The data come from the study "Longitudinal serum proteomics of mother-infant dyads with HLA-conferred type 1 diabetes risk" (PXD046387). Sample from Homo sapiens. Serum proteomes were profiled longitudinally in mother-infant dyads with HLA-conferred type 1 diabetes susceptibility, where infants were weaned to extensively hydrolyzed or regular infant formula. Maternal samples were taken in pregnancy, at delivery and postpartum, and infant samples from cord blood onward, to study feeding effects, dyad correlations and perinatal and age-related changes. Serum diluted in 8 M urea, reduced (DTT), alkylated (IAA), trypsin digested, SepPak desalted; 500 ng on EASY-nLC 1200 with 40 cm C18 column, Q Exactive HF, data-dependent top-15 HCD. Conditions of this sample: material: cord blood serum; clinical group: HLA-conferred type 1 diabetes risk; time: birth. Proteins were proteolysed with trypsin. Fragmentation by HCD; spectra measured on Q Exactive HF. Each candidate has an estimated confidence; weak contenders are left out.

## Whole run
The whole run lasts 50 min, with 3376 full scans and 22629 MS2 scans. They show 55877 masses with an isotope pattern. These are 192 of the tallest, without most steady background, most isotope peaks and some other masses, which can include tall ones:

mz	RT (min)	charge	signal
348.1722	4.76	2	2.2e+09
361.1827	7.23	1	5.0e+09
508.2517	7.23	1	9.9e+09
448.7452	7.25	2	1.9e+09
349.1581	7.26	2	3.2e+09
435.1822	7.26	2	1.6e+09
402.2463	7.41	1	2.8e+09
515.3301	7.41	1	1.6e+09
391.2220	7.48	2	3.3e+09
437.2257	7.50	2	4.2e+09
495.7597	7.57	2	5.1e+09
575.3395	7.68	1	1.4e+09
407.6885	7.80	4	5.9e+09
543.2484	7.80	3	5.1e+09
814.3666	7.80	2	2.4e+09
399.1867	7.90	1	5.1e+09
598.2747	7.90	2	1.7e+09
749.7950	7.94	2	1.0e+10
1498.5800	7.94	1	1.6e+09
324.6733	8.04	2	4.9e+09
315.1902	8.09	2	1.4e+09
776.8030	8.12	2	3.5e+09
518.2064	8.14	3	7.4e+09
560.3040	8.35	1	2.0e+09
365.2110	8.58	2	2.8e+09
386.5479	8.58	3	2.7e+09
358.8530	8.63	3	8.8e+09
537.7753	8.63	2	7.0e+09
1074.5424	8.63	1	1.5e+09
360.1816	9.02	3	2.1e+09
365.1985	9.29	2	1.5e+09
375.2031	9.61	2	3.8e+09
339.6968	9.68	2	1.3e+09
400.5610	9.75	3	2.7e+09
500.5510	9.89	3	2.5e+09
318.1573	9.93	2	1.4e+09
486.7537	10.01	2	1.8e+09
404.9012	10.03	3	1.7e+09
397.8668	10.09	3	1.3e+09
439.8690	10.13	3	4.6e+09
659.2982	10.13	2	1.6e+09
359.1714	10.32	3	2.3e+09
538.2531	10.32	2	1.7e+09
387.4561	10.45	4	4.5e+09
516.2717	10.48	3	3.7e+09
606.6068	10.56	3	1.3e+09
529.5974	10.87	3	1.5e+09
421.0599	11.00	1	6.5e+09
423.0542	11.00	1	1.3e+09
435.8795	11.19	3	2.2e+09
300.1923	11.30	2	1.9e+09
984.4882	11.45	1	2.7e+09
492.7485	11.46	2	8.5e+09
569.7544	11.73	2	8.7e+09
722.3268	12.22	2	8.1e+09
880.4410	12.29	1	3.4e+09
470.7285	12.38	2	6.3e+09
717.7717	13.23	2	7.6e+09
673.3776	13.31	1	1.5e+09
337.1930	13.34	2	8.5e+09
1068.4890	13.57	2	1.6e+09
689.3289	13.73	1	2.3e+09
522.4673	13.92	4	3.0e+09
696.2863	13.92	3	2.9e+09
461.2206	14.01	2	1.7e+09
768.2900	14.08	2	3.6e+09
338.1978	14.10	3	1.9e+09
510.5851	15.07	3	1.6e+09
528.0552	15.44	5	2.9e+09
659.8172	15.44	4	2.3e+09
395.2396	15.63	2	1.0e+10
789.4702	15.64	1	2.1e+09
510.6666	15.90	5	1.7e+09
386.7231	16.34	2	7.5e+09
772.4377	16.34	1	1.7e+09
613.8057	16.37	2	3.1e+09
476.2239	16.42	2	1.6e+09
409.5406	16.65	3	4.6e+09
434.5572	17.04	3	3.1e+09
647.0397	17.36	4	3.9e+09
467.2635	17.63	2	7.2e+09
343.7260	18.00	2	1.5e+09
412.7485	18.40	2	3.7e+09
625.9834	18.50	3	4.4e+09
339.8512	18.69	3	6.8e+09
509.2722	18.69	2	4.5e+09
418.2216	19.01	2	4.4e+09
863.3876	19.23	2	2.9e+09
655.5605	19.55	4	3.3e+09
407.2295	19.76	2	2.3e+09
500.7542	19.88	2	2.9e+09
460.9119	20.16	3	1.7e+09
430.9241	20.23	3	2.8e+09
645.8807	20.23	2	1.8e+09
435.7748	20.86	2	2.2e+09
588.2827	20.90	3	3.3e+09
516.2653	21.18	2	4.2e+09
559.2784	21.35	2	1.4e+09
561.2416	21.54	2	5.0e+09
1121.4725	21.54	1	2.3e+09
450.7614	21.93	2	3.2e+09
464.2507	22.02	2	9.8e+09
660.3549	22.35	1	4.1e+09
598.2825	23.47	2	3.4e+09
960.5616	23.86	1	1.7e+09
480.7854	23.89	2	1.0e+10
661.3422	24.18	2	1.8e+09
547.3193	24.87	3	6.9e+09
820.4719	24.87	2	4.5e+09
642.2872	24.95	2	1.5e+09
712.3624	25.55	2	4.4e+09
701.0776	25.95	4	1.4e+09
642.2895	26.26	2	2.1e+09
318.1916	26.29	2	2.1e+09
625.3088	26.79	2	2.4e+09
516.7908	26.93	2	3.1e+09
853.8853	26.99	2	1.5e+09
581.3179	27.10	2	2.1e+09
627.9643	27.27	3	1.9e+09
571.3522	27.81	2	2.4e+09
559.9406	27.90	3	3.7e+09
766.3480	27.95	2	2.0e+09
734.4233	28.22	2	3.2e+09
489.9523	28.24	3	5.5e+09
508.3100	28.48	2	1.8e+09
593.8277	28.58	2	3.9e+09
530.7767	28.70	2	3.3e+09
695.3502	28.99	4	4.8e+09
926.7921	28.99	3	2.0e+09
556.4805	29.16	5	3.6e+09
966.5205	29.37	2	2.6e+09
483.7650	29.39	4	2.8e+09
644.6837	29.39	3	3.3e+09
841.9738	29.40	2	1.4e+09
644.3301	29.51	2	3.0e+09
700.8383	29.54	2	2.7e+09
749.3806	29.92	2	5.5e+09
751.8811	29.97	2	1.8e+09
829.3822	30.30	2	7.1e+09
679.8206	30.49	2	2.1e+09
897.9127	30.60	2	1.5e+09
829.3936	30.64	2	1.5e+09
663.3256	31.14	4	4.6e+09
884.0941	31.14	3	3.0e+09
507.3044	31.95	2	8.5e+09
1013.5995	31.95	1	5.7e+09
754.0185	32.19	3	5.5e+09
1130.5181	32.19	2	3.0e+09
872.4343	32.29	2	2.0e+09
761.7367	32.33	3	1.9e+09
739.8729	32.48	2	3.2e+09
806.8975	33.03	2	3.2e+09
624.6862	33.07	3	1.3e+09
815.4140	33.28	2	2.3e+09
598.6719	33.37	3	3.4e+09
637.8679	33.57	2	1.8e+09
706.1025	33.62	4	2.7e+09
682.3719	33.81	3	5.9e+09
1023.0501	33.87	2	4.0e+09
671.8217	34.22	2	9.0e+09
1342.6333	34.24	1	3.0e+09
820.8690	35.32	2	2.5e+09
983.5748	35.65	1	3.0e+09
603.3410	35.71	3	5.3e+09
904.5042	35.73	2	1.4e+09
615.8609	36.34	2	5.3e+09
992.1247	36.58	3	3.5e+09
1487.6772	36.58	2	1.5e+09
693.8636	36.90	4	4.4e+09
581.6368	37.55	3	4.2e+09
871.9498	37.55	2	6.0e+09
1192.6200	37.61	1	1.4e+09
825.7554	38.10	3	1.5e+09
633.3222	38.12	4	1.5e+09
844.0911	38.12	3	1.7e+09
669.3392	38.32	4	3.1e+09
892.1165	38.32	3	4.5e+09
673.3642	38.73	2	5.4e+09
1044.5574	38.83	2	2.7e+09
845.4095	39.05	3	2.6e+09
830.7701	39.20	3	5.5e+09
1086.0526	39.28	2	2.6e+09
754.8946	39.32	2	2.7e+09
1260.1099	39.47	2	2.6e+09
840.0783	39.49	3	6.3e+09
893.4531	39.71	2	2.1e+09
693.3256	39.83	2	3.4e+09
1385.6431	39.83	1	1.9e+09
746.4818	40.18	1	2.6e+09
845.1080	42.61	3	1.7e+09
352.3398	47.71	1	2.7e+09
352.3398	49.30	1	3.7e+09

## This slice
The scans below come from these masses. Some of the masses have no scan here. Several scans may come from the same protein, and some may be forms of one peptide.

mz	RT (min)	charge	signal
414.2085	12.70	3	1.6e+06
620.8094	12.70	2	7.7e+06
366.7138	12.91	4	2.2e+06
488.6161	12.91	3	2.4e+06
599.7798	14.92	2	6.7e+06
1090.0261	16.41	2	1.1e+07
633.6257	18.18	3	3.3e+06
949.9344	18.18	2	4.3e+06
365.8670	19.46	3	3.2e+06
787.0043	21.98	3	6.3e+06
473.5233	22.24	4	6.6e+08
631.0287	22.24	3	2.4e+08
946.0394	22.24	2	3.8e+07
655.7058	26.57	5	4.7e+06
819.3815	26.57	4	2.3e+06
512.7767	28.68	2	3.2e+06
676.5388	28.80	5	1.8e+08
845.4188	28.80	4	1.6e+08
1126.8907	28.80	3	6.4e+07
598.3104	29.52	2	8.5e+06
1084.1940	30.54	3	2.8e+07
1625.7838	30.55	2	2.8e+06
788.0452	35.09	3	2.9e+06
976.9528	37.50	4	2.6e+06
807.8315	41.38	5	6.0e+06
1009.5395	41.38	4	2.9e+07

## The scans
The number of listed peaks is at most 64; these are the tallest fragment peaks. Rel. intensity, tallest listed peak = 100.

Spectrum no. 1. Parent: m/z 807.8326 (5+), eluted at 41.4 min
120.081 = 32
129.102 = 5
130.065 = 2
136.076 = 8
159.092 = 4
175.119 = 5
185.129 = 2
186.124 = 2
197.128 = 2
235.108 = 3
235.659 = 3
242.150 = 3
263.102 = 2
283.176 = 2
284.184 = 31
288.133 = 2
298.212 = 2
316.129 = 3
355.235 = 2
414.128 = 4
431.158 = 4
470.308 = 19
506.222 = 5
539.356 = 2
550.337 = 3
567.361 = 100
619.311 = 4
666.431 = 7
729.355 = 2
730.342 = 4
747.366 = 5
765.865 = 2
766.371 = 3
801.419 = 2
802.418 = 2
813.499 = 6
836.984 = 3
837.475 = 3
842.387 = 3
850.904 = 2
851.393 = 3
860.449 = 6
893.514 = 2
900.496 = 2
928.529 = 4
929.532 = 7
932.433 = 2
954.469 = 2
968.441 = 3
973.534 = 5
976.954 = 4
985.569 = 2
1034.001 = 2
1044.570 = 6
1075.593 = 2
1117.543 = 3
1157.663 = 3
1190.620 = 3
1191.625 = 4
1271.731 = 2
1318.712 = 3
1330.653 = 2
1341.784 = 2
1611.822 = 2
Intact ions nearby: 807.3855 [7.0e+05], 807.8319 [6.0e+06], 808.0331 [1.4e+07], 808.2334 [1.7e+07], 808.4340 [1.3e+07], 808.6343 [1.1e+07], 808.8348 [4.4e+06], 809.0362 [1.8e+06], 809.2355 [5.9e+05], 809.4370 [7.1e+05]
Call: WEDPGKQLYNVEATSYALLALLQLKDFDFVPPVVR
Match probability: 99%
Close rivals: none in contention
Protein: Complement C3 (C3, P01024)
Annotation:
120.081 → immonium F
136.076 → immonium Y
159.092 → immonium W
175.119 → y1
185.129 → internal-AL
186.124 → internal-GK
197.128 → internal-VP
235.108 → internal-YA
235.659 → y4++
242.150 → internal-QL
263.102 → internal-DF
283.176 → internal-PGK
284.184 → y5++
288.133 → a2
298.212 → internal-ALL
316.129 → b2
355.235 → internal-LLQ
431.158 → b3
470.308 → y4
506.222 → internal-YNVE
550.337 → y5-NH3
567.361 → y5
666.431 → y6
730.342 → b12++
765.865 → b13++
766.371 → b13++ M+1
813.499 → y7
836.984 → y14++
850.904 → b15-H2O++
851.393 → b15-NH3++
893.514 → y15++
928.529 → y8
932.433 → b16-H2O++
954.469 → b8
968.441 → b17-NH3++
973.534 → y26+++
976.954 → b17++
985.569 → y17++
1075.593 → y9
1117.543 → b9
1190.620 → y10
1191.625 → y10 M+1
1318.712 → y11
1330.653 → b11
1611.822 → b28++

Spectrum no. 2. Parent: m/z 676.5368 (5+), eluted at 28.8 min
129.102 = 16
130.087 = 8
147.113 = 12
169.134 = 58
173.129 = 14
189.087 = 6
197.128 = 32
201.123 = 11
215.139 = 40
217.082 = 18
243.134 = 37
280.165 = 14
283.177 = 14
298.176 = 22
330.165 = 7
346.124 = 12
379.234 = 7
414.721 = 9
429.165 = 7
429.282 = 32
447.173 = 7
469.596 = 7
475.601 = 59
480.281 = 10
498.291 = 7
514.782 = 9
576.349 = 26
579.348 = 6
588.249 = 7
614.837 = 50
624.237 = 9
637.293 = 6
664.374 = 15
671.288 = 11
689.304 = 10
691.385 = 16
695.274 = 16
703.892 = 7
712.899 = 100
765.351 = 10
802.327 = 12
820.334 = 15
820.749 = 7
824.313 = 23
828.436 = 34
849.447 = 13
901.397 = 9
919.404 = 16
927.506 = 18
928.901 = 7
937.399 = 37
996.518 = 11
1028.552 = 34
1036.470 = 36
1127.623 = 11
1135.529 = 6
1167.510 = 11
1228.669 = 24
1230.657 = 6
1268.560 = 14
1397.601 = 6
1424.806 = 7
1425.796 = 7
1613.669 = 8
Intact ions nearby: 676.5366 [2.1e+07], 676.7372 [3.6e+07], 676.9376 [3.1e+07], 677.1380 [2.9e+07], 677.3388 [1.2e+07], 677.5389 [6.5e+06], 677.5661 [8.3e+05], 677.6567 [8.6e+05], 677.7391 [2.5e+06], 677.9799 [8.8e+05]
Call: LESEETMVLEAHDAQGDVPVTVTVHDFPGKK
Match probability: 99%
Close rivals: none in contention
Protein: Complement C3 (C3, P01024)
Annotation:
129.102 → y1-H2O
130.087 → y1-NH3
147.113 → y1
169.134 → internal-VP-CO
173.129 → internal-VT-CO
189.087 → internal-ES-CO
197.128 → internal-VP
201.123 → internal-VT
215.139 → a2
217.082 → internal-ES
243.134 → b2
280.165 → y5-NH3++
283.177 → internal-PGK
298.176 → internal-PVT
330.165 → b3
346.124 → internal-ESE
414.721 → y7++
429.282 → y4
447.173 → internal-SEET
475.601 → y13+++
498.291 → internal-PVTVT
514.782 → y9++
576.349 → y5
588.249 → b5
614.837 → y11++
664.374 → y12++
671.288 → b6-H2O
689.304 → b6
703.892 → y13-H2O++
712.899 → y13++
802.327 → b7-H2O
820.334 → b7
820.749 → y23+++
828.436 → y7
901.397 → b8-H2O
919.404 → b8
927.506 → y8
996.518 → y19-H2O++
1028.552 → y9
1127.623 → y10
1228.669 → y11

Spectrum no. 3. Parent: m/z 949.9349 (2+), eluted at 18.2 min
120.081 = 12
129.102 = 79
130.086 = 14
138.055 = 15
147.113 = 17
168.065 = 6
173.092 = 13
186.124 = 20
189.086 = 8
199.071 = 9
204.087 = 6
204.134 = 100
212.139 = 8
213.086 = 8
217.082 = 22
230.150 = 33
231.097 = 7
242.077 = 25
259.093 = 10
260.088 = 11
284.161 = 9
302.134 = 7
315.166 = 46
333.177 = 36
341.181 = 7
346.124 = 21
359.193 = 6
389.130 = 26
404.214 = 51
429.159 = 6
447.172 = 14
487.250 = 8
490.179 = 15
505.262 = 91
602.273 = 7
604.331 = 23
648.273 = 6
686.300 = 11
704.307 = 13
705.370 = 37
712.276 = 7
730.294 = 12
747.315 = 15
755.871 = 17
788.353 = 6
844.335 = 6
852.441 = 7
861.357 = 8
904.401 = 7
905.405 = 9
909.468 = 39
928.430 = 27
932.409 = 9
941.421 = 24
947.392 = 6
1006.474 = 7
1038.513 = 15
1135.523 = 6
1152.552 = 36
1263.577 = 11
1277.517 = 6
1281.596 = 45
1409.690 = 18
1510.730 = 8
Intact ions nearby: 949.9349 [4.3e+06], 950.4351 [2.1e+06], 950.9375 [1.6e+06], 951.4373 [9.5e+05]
Call: (+43.01)-SEETKENEGFTVTAEGK
Match probability: 90%
Close rivals: none in contention
Protein: Complement C3 (C3, P01024)
Annotation:
120.081 → immonium F
129.102 → y1-H2O
130.086 → y1-NH3
147.113 → y1
173.092 → internal-TA
186.124 → y2-H2O
204.134 → y2
212.139 → internal-TK-H2O
213.086 → internal-ET-H2O
230.150 → internal-TK
231.097 → internal-ET
242.077 → b2-H2O
259.093 → internal-EE
260.088 → b2
302.134 → internal-TAE
315.166 → y3-H2O
333.177 → y3
341.181 → internal-ETK-H2O
359.193 → internal-ETK
389.130 → b3
404.214 → y4
487.250 → y5-H2O
490.179 → b4
505.262 → y5
604.331 → y6
648.273 → b11++
730.294 → b6-NH3
747.315 → b6
755.871 → y14++
844.335 → b7-NH3
852.441 → y8
861.357 → b7
909.468 → y9
941.421 → p-NH3++
1038.513 → y10
1135.523 → y11-NH3
1152.552 → y11
1263.577 → y12-H2O
1277.517 → b11-H2O
1281.596 → y12
1409.690 → y13
1510.730 → y14

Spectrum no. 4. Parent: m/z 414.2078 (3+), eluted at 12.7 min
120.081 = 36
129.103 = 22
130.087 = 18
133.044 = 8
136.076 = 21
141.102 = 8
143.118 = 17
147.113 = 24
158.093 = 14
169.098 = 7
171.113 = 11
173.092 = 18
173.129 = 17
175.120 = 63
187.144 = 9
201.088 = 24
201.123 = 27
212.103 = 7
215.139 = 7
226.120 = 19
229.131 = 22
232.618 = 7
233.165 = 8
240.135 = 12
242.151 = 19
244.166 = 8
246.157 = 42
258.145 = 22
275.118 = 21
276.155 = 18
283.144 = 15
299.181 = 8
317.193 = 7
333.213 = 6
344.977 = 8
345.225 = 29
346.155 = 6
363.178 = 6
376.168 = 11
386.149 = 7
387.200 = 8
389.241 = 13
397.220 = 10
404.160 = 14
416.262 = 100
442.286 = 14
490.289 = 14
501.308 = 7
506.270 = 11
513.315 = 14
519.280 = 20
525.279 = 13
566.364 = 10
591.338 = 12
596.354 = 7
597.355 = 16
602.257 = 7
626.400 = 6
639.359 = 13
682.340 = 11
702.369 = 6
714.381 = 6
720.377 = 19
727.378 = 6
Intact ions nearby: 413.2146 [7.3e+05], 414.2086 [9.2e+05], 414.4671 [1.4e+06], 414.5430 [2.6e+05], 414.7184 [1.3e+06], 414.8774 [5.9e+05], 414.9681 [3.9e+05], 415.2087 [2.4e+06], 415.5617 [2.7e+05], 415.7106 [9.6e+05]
Call: AELQC(+57.02)PQPAAR
Match probability: 99%
Close rivals: none in contention
Protein: Complement C3 (C3, P01024)
Annotation:
133.044 → immonium C(cam)
158.093 → y1-NH3
173.092 → a2
175.120 → y1
201.088 → b2
229.131 → y2-NH3
240.135 → internal-PAA
246.157 → y2
299.181 → y3-H2O
317.193 → y3
386.149 → internal-QC(+57.02)P
397.220 → y4-NH3
525.279 → y5-NH3
602.257 → b5
639.359 → y6

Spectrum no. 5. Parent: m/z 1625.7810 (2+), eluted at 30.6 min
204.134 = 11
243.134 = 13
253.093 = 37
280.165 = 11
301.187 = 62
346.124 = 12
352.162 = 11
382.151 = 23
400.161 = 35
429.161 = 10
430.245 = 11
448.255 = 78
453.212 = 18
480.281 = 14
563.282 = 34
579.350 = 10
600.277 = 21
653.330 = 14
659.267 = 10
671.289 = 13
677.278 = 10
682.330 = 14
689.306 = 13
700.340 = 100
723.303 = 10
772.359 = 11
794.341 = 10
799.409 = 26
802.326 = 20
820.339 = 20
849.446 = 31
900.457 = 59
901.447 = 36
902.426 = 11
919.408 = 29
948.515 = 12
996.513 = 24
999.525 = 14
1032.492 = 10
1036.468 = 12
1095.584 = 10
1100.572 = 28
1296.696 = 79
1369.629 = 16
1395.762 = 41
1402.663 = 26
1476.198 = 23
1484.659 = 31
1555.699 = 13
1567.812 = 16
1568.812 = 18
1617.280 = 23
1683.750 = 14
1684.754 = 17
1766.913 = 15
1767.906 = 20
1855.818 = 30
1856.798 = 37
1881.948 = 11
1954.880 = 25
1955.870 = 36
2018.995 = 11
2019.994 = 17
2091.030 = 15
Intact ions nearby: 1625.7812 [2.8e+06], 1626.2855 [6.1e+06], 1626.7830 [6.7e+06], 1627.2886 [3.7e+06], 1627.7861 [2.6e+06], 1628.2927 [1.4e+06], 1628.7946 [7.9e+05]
Relative to scan 2, this peptide measures about 128.10 Da lighter. The peaks in common include that scan's b2, b6, b7 and b8. Shifted by that mass: that scan's y4 to 301.187 (y3 here), y5 to 448.255 (y4 here), y7 to 700.340 (y6 here), y8 to 799.409 (y7 here), y9 to 900.457 (y8 here).
Call: LESEETMVLEAHDAQGDVPVTVTVHDFPGK
Match probability: 99%
Close rivals: none in contention
Protein: Complement C3 (C3, P01024)
Annotation:
204.134 → y2
243.134 → b2
253.093 → internal-HD
301.187 → y3
346.124 → internal-ESE
352.162 → internal-VHD
400.161 → internal-HDF
430.245 → y4-H2O
448.255 → y4
453.212 → internal-TVHD
563.282 → y5
671.289 → b6-H2O
682.330 → y6-H2O
689.306 → b6
700.340 → y6
799.409 → y7
802.326 → b7-H2O
820.339 → b7
900.457 → y8
919.408 → b8
999.525 → y9
1032.492 → b9
1100.572 → y10
1296.696 → y12
1369.629 → b12
1395.762 → y13
1484.659 → b13
1555.699 → b14
1567.812 → y15
1568.812 → y15 M+1
1617.280 → p-NH3++
1683.750 → b15
1684.754 → b15 M+1
1766.913 → y17
1767.906 → y17 M+1
1881.948 → y18
1954.880 → b18
1955.870 → b18 M+1
2018.995 → y19
2019.994 → y19 M+1

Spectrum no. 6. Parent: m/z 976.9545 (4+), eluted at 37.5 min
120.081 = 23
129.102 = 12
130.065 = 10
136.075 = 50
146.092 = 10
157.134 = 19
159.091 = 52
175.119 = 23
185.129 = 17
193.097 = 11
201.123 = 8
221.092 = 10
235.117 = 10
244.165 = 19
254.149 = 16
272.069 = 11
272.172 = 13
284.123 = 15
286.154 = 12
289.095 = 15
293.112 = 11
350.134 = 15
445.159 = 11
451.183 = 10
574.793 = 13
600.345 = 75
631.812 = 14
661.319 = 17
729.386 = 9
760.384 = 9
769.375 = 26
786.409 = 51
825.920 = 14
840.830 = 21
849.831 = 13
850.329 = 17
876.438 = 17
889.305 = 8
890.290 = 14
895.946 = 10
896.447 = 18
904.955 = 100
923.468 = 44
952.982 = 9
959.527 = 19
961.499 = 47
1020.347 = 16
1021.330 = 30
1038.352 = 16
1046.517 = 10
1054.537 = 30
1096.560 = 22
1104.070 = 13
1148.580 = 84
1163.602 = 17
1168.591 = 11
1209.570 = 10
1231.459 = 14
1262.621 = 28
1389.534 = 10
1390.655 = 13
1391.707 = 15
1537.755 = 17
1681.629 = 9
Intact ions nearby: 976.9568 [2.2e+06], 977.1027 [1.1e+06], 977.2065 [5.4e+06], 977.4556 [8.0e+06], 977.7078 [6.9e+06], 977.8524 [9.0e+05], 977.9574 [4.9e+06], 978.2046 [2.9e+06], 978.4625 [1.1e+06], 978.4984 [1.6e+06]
Call: QC(+57.02)FSSC(+57.02)HMPLTGYEVWLGTLFQNPQHGEPSLQR
Match probability: 99%
Close rivals: none in contention
Protein: Hepatocyte growth factor-like protein (MST1, P26927)
Annotation:
120.081 → immonium F
136.075 → immonium Y
159.091 → immonium W
175.119 → y1
193.097 → internal-GY-CO
201.123 → internal-SL
221.092 → internal-GY
272.069 → b2-NH3
284.123 → internal-GEP
286.154 → y2-NH3
289.095 → b2
293.112 → internal-YE
350.134 → internal-GYE
445.159 → b7-H2O++
451.183 → internal-TGYE
574.793 → y10++
600.345 → y5
631.812 → y11++
661.319 → internal-PLTGYE
729.386 → y6
769.375 → y13++
786.409 → y7
825.920 → y14++
840.830 → b14-H2O++
849.831 → b14++
850.329 → b14++ M+1
876.438 → y15++
889.305 → b7-H2O
890.290 → b7-NH3
895.946 → y16-H2O++
896.447 → y16-NH3++
904.955 → y16++
923.468 → y8
952.982 → y17-NH3++
961.499 → y17++
1020.347 → b8-H2O
1021.330 → b8-NH3
1038.352 → b8
1054.537 → y18++
1104.070 → y19++
1148.580 → y10
1168.591 → y20++
1231.459 → b10-NH3
1262.621 → y11
1389.534 → b12-NH3
1537.755 → y13
1681.629 → b14-NH3

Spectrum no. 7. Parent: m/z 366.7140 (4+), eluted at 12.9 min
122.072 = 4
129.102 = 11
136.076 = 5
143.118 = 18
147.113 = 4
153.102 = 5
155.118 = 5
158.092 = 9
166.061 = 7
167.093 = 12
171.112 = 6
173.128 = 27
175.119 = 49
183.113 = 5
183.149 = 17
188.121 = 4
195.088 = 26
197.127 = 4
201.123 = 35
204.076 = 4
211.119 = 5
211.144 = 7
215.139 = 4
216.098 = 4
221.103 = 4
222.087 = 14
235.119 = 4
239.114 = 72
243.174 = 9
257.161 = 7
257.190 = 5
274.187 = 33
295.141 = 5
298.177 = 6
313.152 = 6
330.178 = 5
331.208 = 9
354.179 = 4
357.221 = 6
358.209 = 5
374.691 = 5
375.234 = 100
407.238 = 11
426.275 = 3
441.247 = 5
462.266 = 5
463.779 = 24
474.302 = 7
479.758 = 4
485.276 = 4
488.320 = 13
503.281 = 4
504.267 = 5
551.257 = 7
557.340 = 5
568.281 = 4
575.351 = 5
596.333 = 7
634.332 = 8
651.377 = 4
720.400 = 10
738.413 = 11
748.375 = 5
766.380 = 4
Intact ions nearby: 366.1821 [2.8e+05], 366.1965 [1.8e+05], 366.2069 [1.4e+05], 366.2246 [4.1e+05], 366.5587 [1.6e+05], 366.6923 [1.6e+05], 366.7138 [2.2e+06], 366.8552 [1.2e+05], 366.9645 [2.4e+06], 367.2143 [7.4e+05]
Call: THPSQKPLSITVR
Match probability: 99%
Close rivals: none in contention
Protein: Complement C3 (C3, P01024)
Annotation:
158.092 → y1-NH3
173.128 → internal-LS-CO
175.119 → y1
183.113 → internal-LS-H2O
183.149 → internal-PL-CO
188.121 → y3++
197.127 → internal-IT-H2O
201.123 → internal-LS
211.119 → a2
211.144 → internal-PL
215.139 → internal-IT
216.098 → internal-SQ
221.103 → b2-H2O
235.119 → internal-HP
239.114 → b2
257.161 → y2-NH3
274.187 → y2
295.141 → internal-PSQ-H2O
298.177 → internal-PLS
313.152 → internal-PSQ
357.221 → y3-H2O
358.209 → y3-NH3
375.234 → y3
441.247 → internal-PSQK
479.758 → b9-H2O++
488.320 → y4
551.257 → b5
557.340 → y5-H2O
575.351 → y5
651.377 → internal-PSQKPL

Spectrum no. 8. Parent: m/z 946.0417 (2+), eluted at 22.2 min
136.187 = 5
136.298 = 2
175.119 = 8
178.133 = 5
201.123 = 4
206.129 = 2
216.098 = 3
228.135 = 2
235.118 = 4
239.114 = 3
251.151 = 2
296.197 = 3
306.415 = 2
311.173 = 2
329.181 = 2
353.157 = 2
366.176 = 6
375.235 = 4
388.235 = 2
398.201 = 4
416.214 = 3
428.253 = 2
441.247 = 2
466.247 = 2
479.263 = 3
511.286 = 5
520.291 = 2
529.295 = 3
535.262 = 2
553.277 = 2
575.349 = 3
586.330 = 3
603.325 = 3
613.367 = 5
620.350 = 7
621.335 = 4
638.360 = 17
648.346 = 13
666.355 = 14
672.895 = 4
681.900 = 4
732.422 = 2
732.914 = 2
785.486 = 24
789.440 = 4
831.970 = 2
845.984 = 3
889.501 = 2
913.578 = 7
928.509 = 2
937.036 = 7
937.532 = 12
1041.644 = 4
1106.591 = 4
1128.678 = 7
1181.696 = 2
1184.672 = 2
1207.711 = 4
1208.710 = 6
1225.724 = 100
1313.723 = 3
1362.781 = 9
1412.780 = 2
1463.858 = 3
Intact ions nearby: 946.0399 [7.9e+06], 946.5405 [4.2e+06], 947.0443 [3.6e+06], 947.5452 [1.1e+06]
Compared with scan 7, the neutral mass is about 427.24 Da heavier. Recurring here: scan 7's y1, y3 and y5. Moved by the same mass: scan 7's b2 to 666.355 (b6 here).
Call: LSINTHPSQKPLSITVR
Match probability: 99%
Close rivals: none in contention
Protein: Complement C3 (C3, P01024)
Annotation:
175.119 → y1
201.123 → b2
216.098 → internal-NT
228.135 → internal-IN
235.118 → internal-HP
239.114 → internal-TH
296.197 → b3-H2O
311.173 → internal-INT-H2O
329.181 → internal-INT
353.157 → internal-NTH
375.235 → y3
416.214 → internal-SINT
428.253 → b4
441.247 → internal-PSQK
511.286 → b5-H2O
529.295 → b5
575.349 → y5
613.367 → y11++
638.360 → a6
648.346 → b6-H2O
666.355 → b6
672.895 → y12-H2O++
681.900 → y12++
732.422 → y13++
785.486 → y7
789.440 → y14++
845.984 → y15++
889.501 → y16++
913.578 → y8
937.036 → p-H2O++
937.532 → p-NH3++
1041.644 → y9
1106.591 → b10
1128.678 → y10
1207.711 → y11-H2O
1208.710 → y11-NH3
1225.724 → y11
1362.781 → y12

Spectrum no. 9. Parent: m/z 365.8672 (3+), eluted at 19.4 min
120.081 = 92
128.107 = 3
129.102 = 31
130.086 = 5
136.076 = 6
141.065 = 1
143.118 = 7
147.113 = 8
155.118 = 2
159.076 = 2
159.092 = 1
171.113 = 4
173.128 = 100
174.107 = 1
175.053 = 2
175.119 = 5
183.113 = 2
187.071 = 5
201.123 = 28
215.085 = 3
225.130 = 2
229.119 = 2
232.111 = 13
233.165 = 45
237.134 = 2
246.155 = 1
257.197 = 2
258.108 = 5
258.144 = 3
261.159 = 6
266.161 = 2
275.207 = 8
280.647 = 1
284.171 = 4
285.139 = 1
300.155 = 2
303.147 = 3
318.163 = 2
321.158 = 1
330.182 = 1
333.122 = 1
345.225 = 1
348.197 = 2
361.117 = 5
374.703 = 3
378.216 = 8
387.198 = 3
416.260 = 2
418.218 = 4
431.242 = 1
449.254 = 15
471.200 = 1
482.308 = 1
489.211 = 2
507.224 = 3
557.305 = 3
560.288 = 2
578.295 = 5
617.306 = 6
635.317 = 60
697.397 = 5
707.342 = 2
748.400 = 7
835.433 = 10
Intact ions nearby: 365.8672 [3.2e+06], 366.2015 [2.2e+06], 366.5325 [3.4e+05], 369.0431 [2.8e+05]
Call: FISLGEACKK
Match probability: 99%
Close rivals: none in contention
Protein: Complement C3 (C3, P01024)
Annotation:
120.081 → immonium F
129.102 → y1-H2O
130.086 → y1-NH3
143.118 → internal-LG-CO
147.113 → y1
159.076 → internal-GE-CO
171.113 → internal-LG
173.128 → internal-IS-CO
175.053 → internal-AC
183.113 → internal-IS-H2O
187.071 → internal-GE
201.123 → internal-IS
225.130 → y4++
232.111 → internal-CK
233.165 → a2
257.197 → y2-H2O
258.108 → internal-GEA
258.144 → internal-SLG
261.159 → b2
275.207 → y2
280.647 → y5-H2O++
300.155 → internal-LGE
303.147 → internal-ACK
318.163 → y6++
330.182 → b3-H2O
361.117 → internal-GEAC
374.703 → y7++
378.216 → y3
418.218 → y8++
431.242 → y4-H2O
449.254 → y4
560.288 → y5-H2O
578.295 → y5
617.306 → y6-H2O
635.317 → y6
748.400 → y7
835.433 → y8

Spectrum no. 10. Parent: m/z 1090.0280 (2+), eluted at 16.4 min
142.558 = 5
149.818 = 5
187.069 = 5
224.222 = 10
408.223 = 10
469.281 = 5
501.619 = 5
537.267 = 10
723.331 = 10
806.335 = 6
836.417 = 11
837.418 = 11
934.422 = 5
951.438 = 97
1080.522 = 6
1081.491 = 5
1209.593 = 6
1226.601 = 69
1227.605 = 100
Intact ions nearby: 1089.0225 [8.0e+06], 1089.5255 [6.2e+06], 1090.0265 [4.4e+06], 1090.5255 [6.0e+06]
Call: unidentified

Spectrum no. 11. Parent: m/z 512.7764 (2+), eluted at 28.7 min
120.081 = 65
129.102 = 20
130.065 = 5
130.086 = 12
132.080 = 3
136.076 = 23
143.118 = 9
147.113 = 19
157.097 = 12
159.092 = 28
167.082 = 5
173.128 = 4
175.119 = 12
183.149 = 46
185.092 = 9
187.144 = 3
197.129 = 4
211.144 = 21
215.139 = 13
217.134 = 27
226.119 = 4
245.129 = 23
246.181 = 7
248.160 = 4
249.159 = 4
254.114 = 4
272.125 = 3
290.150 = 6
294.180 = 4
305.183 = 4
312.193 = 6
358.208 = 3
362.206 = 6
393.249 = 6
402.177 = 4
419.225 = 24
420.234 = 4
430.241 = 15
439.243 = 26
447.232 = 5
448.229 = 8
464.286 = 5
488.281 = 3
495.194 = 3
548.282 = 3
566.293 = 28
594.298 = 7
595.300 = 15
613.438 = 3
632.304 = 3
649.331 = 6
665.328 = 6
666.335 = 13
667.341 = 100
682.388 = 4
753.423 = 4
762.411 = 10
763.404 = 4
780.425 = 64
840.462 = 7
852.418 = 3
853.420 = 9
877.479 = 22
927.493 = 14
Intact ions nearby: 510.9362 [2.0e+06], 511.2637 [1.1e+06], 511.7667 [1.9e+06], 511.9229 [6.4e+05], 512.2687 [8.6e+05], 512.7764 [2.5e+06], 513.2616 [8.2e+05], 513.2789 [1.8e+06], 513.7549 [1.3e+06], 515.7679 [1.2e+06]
Call: PSSAFAAFVK
Match probability: 98%
Close rivals: none in contention
Protein: Complement C3 (C3, P01024)
Annotation:
120.081 → immonium F
129.102 → y1-H2O
130.086 → y1-NH3
147.113 → y1
157.097 → a2
167.082 → b2-H2O
185.092 → b2
246.181 → y2
254.114 → b3-H2O
272.125 → b3
290.150 → internal-AFA
393.249 → y3
464.286 → y4
632.304 → b7
682.388 → y6
753.423 → y7
840.462 → y8
927.493 → y9

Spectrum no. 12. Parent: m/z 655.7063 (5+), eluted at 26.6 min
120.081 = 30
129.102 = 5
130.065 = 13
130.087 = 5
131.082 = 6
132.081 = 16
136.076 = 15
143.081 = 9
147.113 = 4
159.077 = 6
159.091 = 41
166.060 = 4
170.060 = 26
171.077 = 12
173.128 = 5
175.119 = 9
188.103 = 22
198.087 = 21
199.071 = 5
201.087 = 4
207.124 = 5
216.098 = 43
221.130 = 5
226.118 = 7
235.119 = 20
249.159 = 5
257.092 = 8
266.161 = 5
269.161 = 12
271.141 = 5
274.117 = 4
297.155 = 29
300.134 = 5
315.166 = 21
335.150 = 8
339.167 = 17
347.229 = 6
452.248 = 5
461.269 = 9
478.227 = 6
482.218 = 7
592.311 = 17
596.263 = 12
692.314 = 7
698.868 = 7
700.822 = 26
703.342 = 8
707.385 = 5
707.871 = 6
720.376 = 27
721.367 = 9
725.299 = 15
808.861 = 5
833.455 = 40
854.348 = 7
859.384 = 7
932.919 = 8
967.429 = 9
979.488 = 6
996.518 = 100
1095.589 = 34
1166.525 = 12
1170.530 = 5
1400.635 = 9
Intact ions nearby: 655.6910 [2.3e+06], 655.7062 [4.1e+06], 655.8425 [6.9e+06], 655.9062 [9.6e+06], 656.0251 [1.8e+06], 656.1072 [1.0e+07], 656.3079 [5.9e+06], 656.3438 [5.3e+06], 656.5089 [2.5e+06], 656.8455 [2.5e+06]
Call: WSAETPHKPQFTFTSEPHAQLEENFC(+57.02)R
Match probability: 99%
Close rivals: none in contention
Protein: Hepatocyte growth factor-like protein (MST1, P26927)
Annotation:
120.081 → immonium F
159.091 → immonium W
175.119 → y1
274.117 → b2
335.150 → y2
482.218 → y3
596.263 → y4
692.314 → y11-NH3++
700.822 → y11++
725.299 → y5
808.861 → y13++
854.348 → y6
859.384 → y14++
932.919 → y15++
967.429 → y7
1166.525 → y9
1400.635 → y11

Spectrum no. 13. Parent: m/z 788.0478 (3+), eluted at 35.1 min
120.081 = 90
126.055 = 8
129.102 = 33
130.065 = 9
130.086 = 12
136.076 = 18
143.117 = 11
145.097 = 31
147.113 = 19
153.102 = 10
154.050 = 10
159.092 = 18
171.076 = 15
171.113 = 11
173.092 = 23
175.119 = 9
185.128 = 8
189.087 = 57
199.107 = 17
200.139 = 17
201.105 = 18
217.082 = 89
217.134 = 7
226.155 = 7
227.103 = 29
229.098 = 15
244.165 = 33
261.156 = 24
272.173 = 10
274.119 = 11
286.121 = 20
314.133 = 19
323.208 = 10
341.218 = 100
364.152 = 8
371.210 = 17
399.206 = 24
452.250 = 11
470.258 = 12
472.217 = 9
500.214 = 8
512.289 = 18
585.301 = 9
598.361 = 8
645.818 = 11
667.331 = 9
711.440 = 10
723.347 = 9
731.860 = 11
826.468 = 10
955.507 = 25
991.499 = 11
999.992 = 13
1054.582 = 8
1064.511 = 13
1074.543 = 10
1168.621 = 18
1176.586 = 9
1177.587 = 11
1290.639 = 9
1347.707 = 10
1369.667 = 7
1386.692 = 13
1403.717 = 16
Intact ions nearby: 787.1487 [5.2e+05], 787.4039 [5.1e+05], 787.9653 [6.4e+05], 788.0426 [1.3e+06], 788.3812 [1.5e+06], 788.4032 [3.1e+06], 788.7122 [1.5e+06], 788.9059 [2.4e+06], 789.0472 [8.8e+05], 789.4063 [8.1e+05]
Call: SEFPESWLW(+31.99)NVEDLKEPPK
Match probability: 90%
Close rivals: none in contention
Protein: Complement C3 (C3, P01024)
Annotation:
120.081 → immonium F
129.102 → y1-H2O
130.086 → y1-NH3
147.113 → y1
159.092 → immonium W
171.113 → y3++
189.087 → a2
199.107 → internal-PE-CO
217.082 → b2
226.155 → y2-H2O
227.103 → internal-PE
244.165 → y2
274.119 → internal-SW
314.133 → internal-PES
323.208 → y3-H2O
341.218 → y3
364.152 → b3
452.250 → y4-H2O
470.258 → y4
500.214 → internal-PESW
598.361 → y5
711.440 → y6
826.468 → y7
955.507 → y8
999.992 → y16++
1054.582 → y9
1168.621 → y10
1369.667 → y11-NH3
1386.692 → y11

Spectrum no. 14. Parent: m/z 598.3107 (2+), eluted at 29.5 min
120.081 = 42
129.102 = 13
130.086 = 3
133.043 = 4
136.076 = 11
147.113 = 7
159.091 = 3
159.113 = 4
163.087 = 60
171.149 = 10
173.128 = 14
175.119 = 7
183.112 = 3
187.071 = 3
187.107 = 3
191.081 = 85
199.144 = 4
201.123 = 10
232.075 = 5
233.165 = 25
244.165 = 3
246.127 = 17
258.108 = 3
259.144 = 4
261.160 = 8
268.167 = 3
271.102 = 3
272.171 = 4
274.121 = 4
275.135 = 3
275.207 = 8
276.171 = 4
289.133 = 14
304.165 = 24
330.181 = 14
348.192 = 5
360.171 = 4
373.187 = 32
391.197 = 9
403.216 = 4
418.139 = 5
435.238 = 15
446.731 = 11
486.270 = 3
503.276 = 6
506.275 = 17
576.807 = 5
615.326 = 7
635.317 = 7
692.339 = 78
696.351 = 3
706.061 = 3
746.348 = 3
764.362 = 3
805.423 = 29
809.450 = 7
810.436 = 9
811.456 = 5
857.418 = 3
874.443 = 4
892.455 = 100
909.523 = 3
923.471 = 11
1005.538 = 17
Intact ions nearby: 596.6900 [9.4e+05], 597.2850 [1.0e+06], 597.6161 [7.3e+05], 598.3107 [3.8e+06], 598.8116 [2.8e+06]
Call: (+43.01)-FISLGEAC(+57.02)KK
Match probability: 85%
Close rivals: something else - 15%
Protein: Complement C3 (C3, P01024)
Annotation:
120.081 → immonium F
129.102 → y1-H2O
130.086 → y1-NH3
133.043 → immonium C(cam)
147.113 → y1
163.087 → a1
173.128 → internal-IS-CO
183.112 → internal-IS-H2O
187.071 → internal-GE
191.081 → b1
201.123 → internal-IS
232.075 → internal-AC(+57.02)
258.108 → internal-GEA
275.207 → y2
276.171 → a2
289.133 → internal-C(+57.02)K
304.165 → b2
360.171 → internal-AC(+57.02)K
373.187 → b3-H2O
391.197 → b3
403.216 → y7++
418.139 → internal-GEAC(+57.02)
435.238 → y3
446.731 → y8++
486.270 → b4-H2O
503.276 → y9++
506.275 → y4
635.317 → y5
692.339 → y6
805.423 → y7
874.443 → y8-H2O
892.455 → y8
1005.538 → y9

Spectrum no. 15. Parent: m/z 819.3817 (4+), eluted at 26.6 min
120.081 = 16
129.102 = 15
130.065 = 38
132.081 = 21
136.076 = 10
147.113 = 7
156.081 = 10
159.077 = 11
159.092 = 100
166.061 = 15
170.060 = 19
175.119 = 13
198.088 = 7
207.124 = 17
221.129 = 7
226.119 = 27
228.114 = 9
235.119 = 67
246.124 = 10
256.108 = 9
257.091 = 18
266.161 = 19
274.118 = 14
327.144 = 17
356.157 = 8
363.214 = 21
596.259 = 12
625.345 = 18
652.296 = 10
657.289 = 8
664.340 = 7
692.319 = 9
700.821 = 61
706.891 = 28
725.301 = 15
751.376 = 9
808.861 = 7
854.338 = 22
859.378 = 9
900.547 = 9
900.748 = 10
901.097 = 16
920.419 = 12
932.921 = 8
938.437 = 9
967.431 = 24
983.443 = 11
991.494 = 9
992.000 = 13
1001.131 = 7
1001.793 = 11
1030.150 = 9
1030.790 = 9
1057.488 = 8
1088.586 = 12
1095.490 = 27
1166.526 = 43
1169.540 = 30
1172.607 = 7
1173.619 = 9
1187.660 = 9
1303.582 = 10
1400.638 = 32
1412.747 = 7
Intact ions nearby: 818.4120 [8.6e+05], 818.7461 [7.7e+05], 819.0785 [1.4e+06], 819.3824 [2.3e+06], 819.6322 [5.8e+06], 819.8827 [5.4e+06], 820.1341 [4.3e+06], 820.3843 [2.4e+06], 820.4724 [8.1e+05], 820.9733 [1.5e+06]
Same neutral mass as scan 12, in a different charge state and at about the same time. Recurring here: scan 12's y6, y7, y9, y11, y11++, y13++, y14++ and y15++.
Call: WSAETPHKPQFTFTSEPHAQLEENFC(+57.02)R
Match probability: 99%
Close rivals: none in contention
Protein: Hepatocyte growth factor-like protein (MST1, P26927)
Annotation:
120.081 → immonium F
159.077 → internal-SA
159.092 → immonium W
175.119 → y1
207.124 → internal-PH-CO
226.119 → internal-PQ
235.119 → internal-PH
246.124 → a2
256.108 → b2-H2O
266.161 → internal-HK
274.118 → b2
327.144 → b3-H2O
363.214 → internal-PHK
596.259 → y4
652.296 → y10++
692.319 → y11-NH3++
700.821 → y11++
725.301 → y5
808.861 → y13++
854.338 → y6
859.378 → y14++
900.748 → y22+++
920.419 → b8-NH3
932.921 → y15++
967.431 → y7
983.443 → y16++
1001.131 → y25+++
1030.150 → y26+++
1095.490 → y8
1166.526 → y9
1169.540 → y19++
1303.582 → y10
1400.638 → y11

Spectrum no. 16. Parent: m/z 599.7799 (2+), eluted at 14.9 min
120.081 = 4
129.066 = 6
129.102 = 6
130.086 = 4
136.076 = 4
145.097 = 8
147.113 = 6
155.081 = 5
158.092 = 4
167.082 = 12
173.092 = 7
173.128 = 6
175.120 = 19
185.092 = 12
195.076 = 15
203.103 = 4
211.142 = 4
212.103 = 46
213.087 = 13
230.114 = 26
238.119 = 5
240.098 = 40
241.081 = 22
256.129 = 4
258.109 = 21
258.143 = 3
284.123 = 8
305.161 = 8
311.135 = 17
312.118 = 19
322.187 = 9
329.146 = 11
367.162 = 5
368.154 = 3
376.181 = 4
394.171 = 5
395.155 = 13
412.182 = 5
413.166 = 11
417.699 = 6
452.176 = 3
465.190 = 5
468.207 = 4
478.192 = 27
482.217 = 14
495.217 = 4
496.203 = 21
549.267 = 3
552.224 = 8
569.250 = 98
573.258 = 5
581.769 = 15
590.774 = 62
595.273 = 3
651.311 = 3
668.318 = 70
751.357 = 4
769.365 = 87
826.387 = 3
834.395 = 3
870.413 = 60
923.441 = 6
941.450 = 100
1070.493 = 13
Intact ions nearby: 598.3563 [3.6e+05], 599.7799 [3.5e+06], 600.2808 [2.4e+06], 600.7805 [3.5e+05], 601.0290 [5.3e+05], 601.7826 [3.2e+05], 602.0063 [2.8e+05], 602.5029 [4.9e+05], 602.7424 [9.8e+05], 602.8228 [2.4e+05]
Call: QEATTVSC(+57.02)FR
Match probability: 99%
Close rivals: none in contention
Protein: Hepatocyte growth factor-like protein (MST1, P26927)
Annotation:
120.081 → immonium F
145.097 → internal-AT-CO
155.081 → internal-AT-H2O
158.092 → y1-NH3
173.092 → internal-AT
175.120 → y1
185.092 → internal-TT-H2O
203.103 → internal-TT
230.114 → a2
240.098 → b2-H2O
241.081 → b2-NH3
258.109 → b2
305.161 → y2-NH3
311.135 → b3-H2O
312.118 → b3-NH3
322.187 → y2
329.146 → b3
376.181 → y6-H2O++
412.182 → b4-H2O
413.166 → b4-NH3
465.190 → y3-NH3
482.217 → y3
552.224 → y4-NH3
569.250 → y4
590.774 → p-H2O++
668.318 → y5
751.357 → y6-H2O
769.365 → y6
870.413 → y7
923.441 → y8-H2O
941.450 → y8
1070.493 → y9

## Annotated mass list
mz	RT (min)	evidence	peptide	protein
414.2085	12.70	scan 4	AELQC(+57.02)PQPAAR	C3
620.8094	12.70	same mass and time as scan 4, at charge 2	AELQC(+57.02)PQPAAR	C3
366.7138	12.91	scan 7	THPSQKPLSITVR	C3
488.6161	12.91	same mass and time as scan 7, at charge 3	THPSQKPLSITVR	C3
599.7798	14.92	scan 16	QEATTVSC(+57.02)FR	MST1
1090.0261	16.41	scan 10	unknown	-
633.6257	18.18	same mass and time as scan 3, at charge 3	(+43.01)-SEETKENEGFTVTAEGK	C3
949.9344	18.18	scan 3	(+43.01)-SEETKENEGFTVTAEGK	C3
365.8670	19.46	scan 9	FISLGEACKK	C3
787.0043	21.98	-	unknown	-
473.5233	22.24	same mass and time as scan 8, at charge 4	LSINTHPSQKPLSITVR	C3
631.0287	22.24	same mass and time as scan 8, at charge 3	LSINTHPSQKPLSITVR	C3
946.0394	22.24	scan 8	LSINTHPSQKPLSITVR	C3
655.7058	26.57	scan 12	WSAETPHKPQFTFTSEPHAQLEENFC(+57.02)R	MST1
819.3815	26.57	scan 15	WSAETPHKPQFTFTSEPHAQLEENFC(+57.02)R	MST1
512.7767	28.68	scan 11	PSSAFAAFVK	C3
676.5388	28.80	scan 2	LESEETMVLEAHDAQGDVPVTVTVHDFPGKK	C3
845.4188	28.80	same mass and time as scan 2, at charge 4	LESEETMVLEAHDAQGDVPVTVTVHDFPGKK	C3
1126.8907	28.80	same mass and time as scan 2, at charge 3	LESEETMVLEAHDAQGDVPVTVTVHDFPGKK	C3
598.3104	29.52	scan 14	(+43.01)-FISLGEAC(+57.02)KK	C3
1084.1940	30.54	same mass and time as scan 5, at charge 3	LESEETMVLEAHDAQGDVPVTVTVHDFPGK	C3
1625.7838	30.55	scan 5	LESEETMVLEAHDAQGDVPVTVTVHDFPGK	C3
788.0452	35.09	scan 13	SEFPESWLW(+31.99)NVEDLKEPPK	C3
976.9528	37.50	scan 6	QC(+57.02)FSSC(+57.02)HMPLTGYEVWLGTLFQNPQHGEPSLQR	MST1
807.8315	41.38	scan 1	WEDPGKQLYNVEATSYALLALLQLKDFDFVPPVVR	C3
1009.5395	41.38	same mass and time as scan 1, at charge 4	WEDPGKQLYNVEATSYALLALLQLKDFDFVPPVVR	C3

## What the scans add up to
- Scans 1, 2, 3, 4, 5, 7, 8, 9, 11, 13 and 14: 10 peptides of Complement C3 (C3, P01024). These scans cover residues 36-66, 409-425, 658-668, 713-722, 765-783, 1062-1071, 1220-1254 and 1321-1337 of its 1663 residues.
- Scans 6, 12, 15 and 16: 3 peptides of Hepatocyte growth factor-like protein (MST1, P26927). These scans cover residues 276-285, 394-420 and 522-554 of its 711 residues.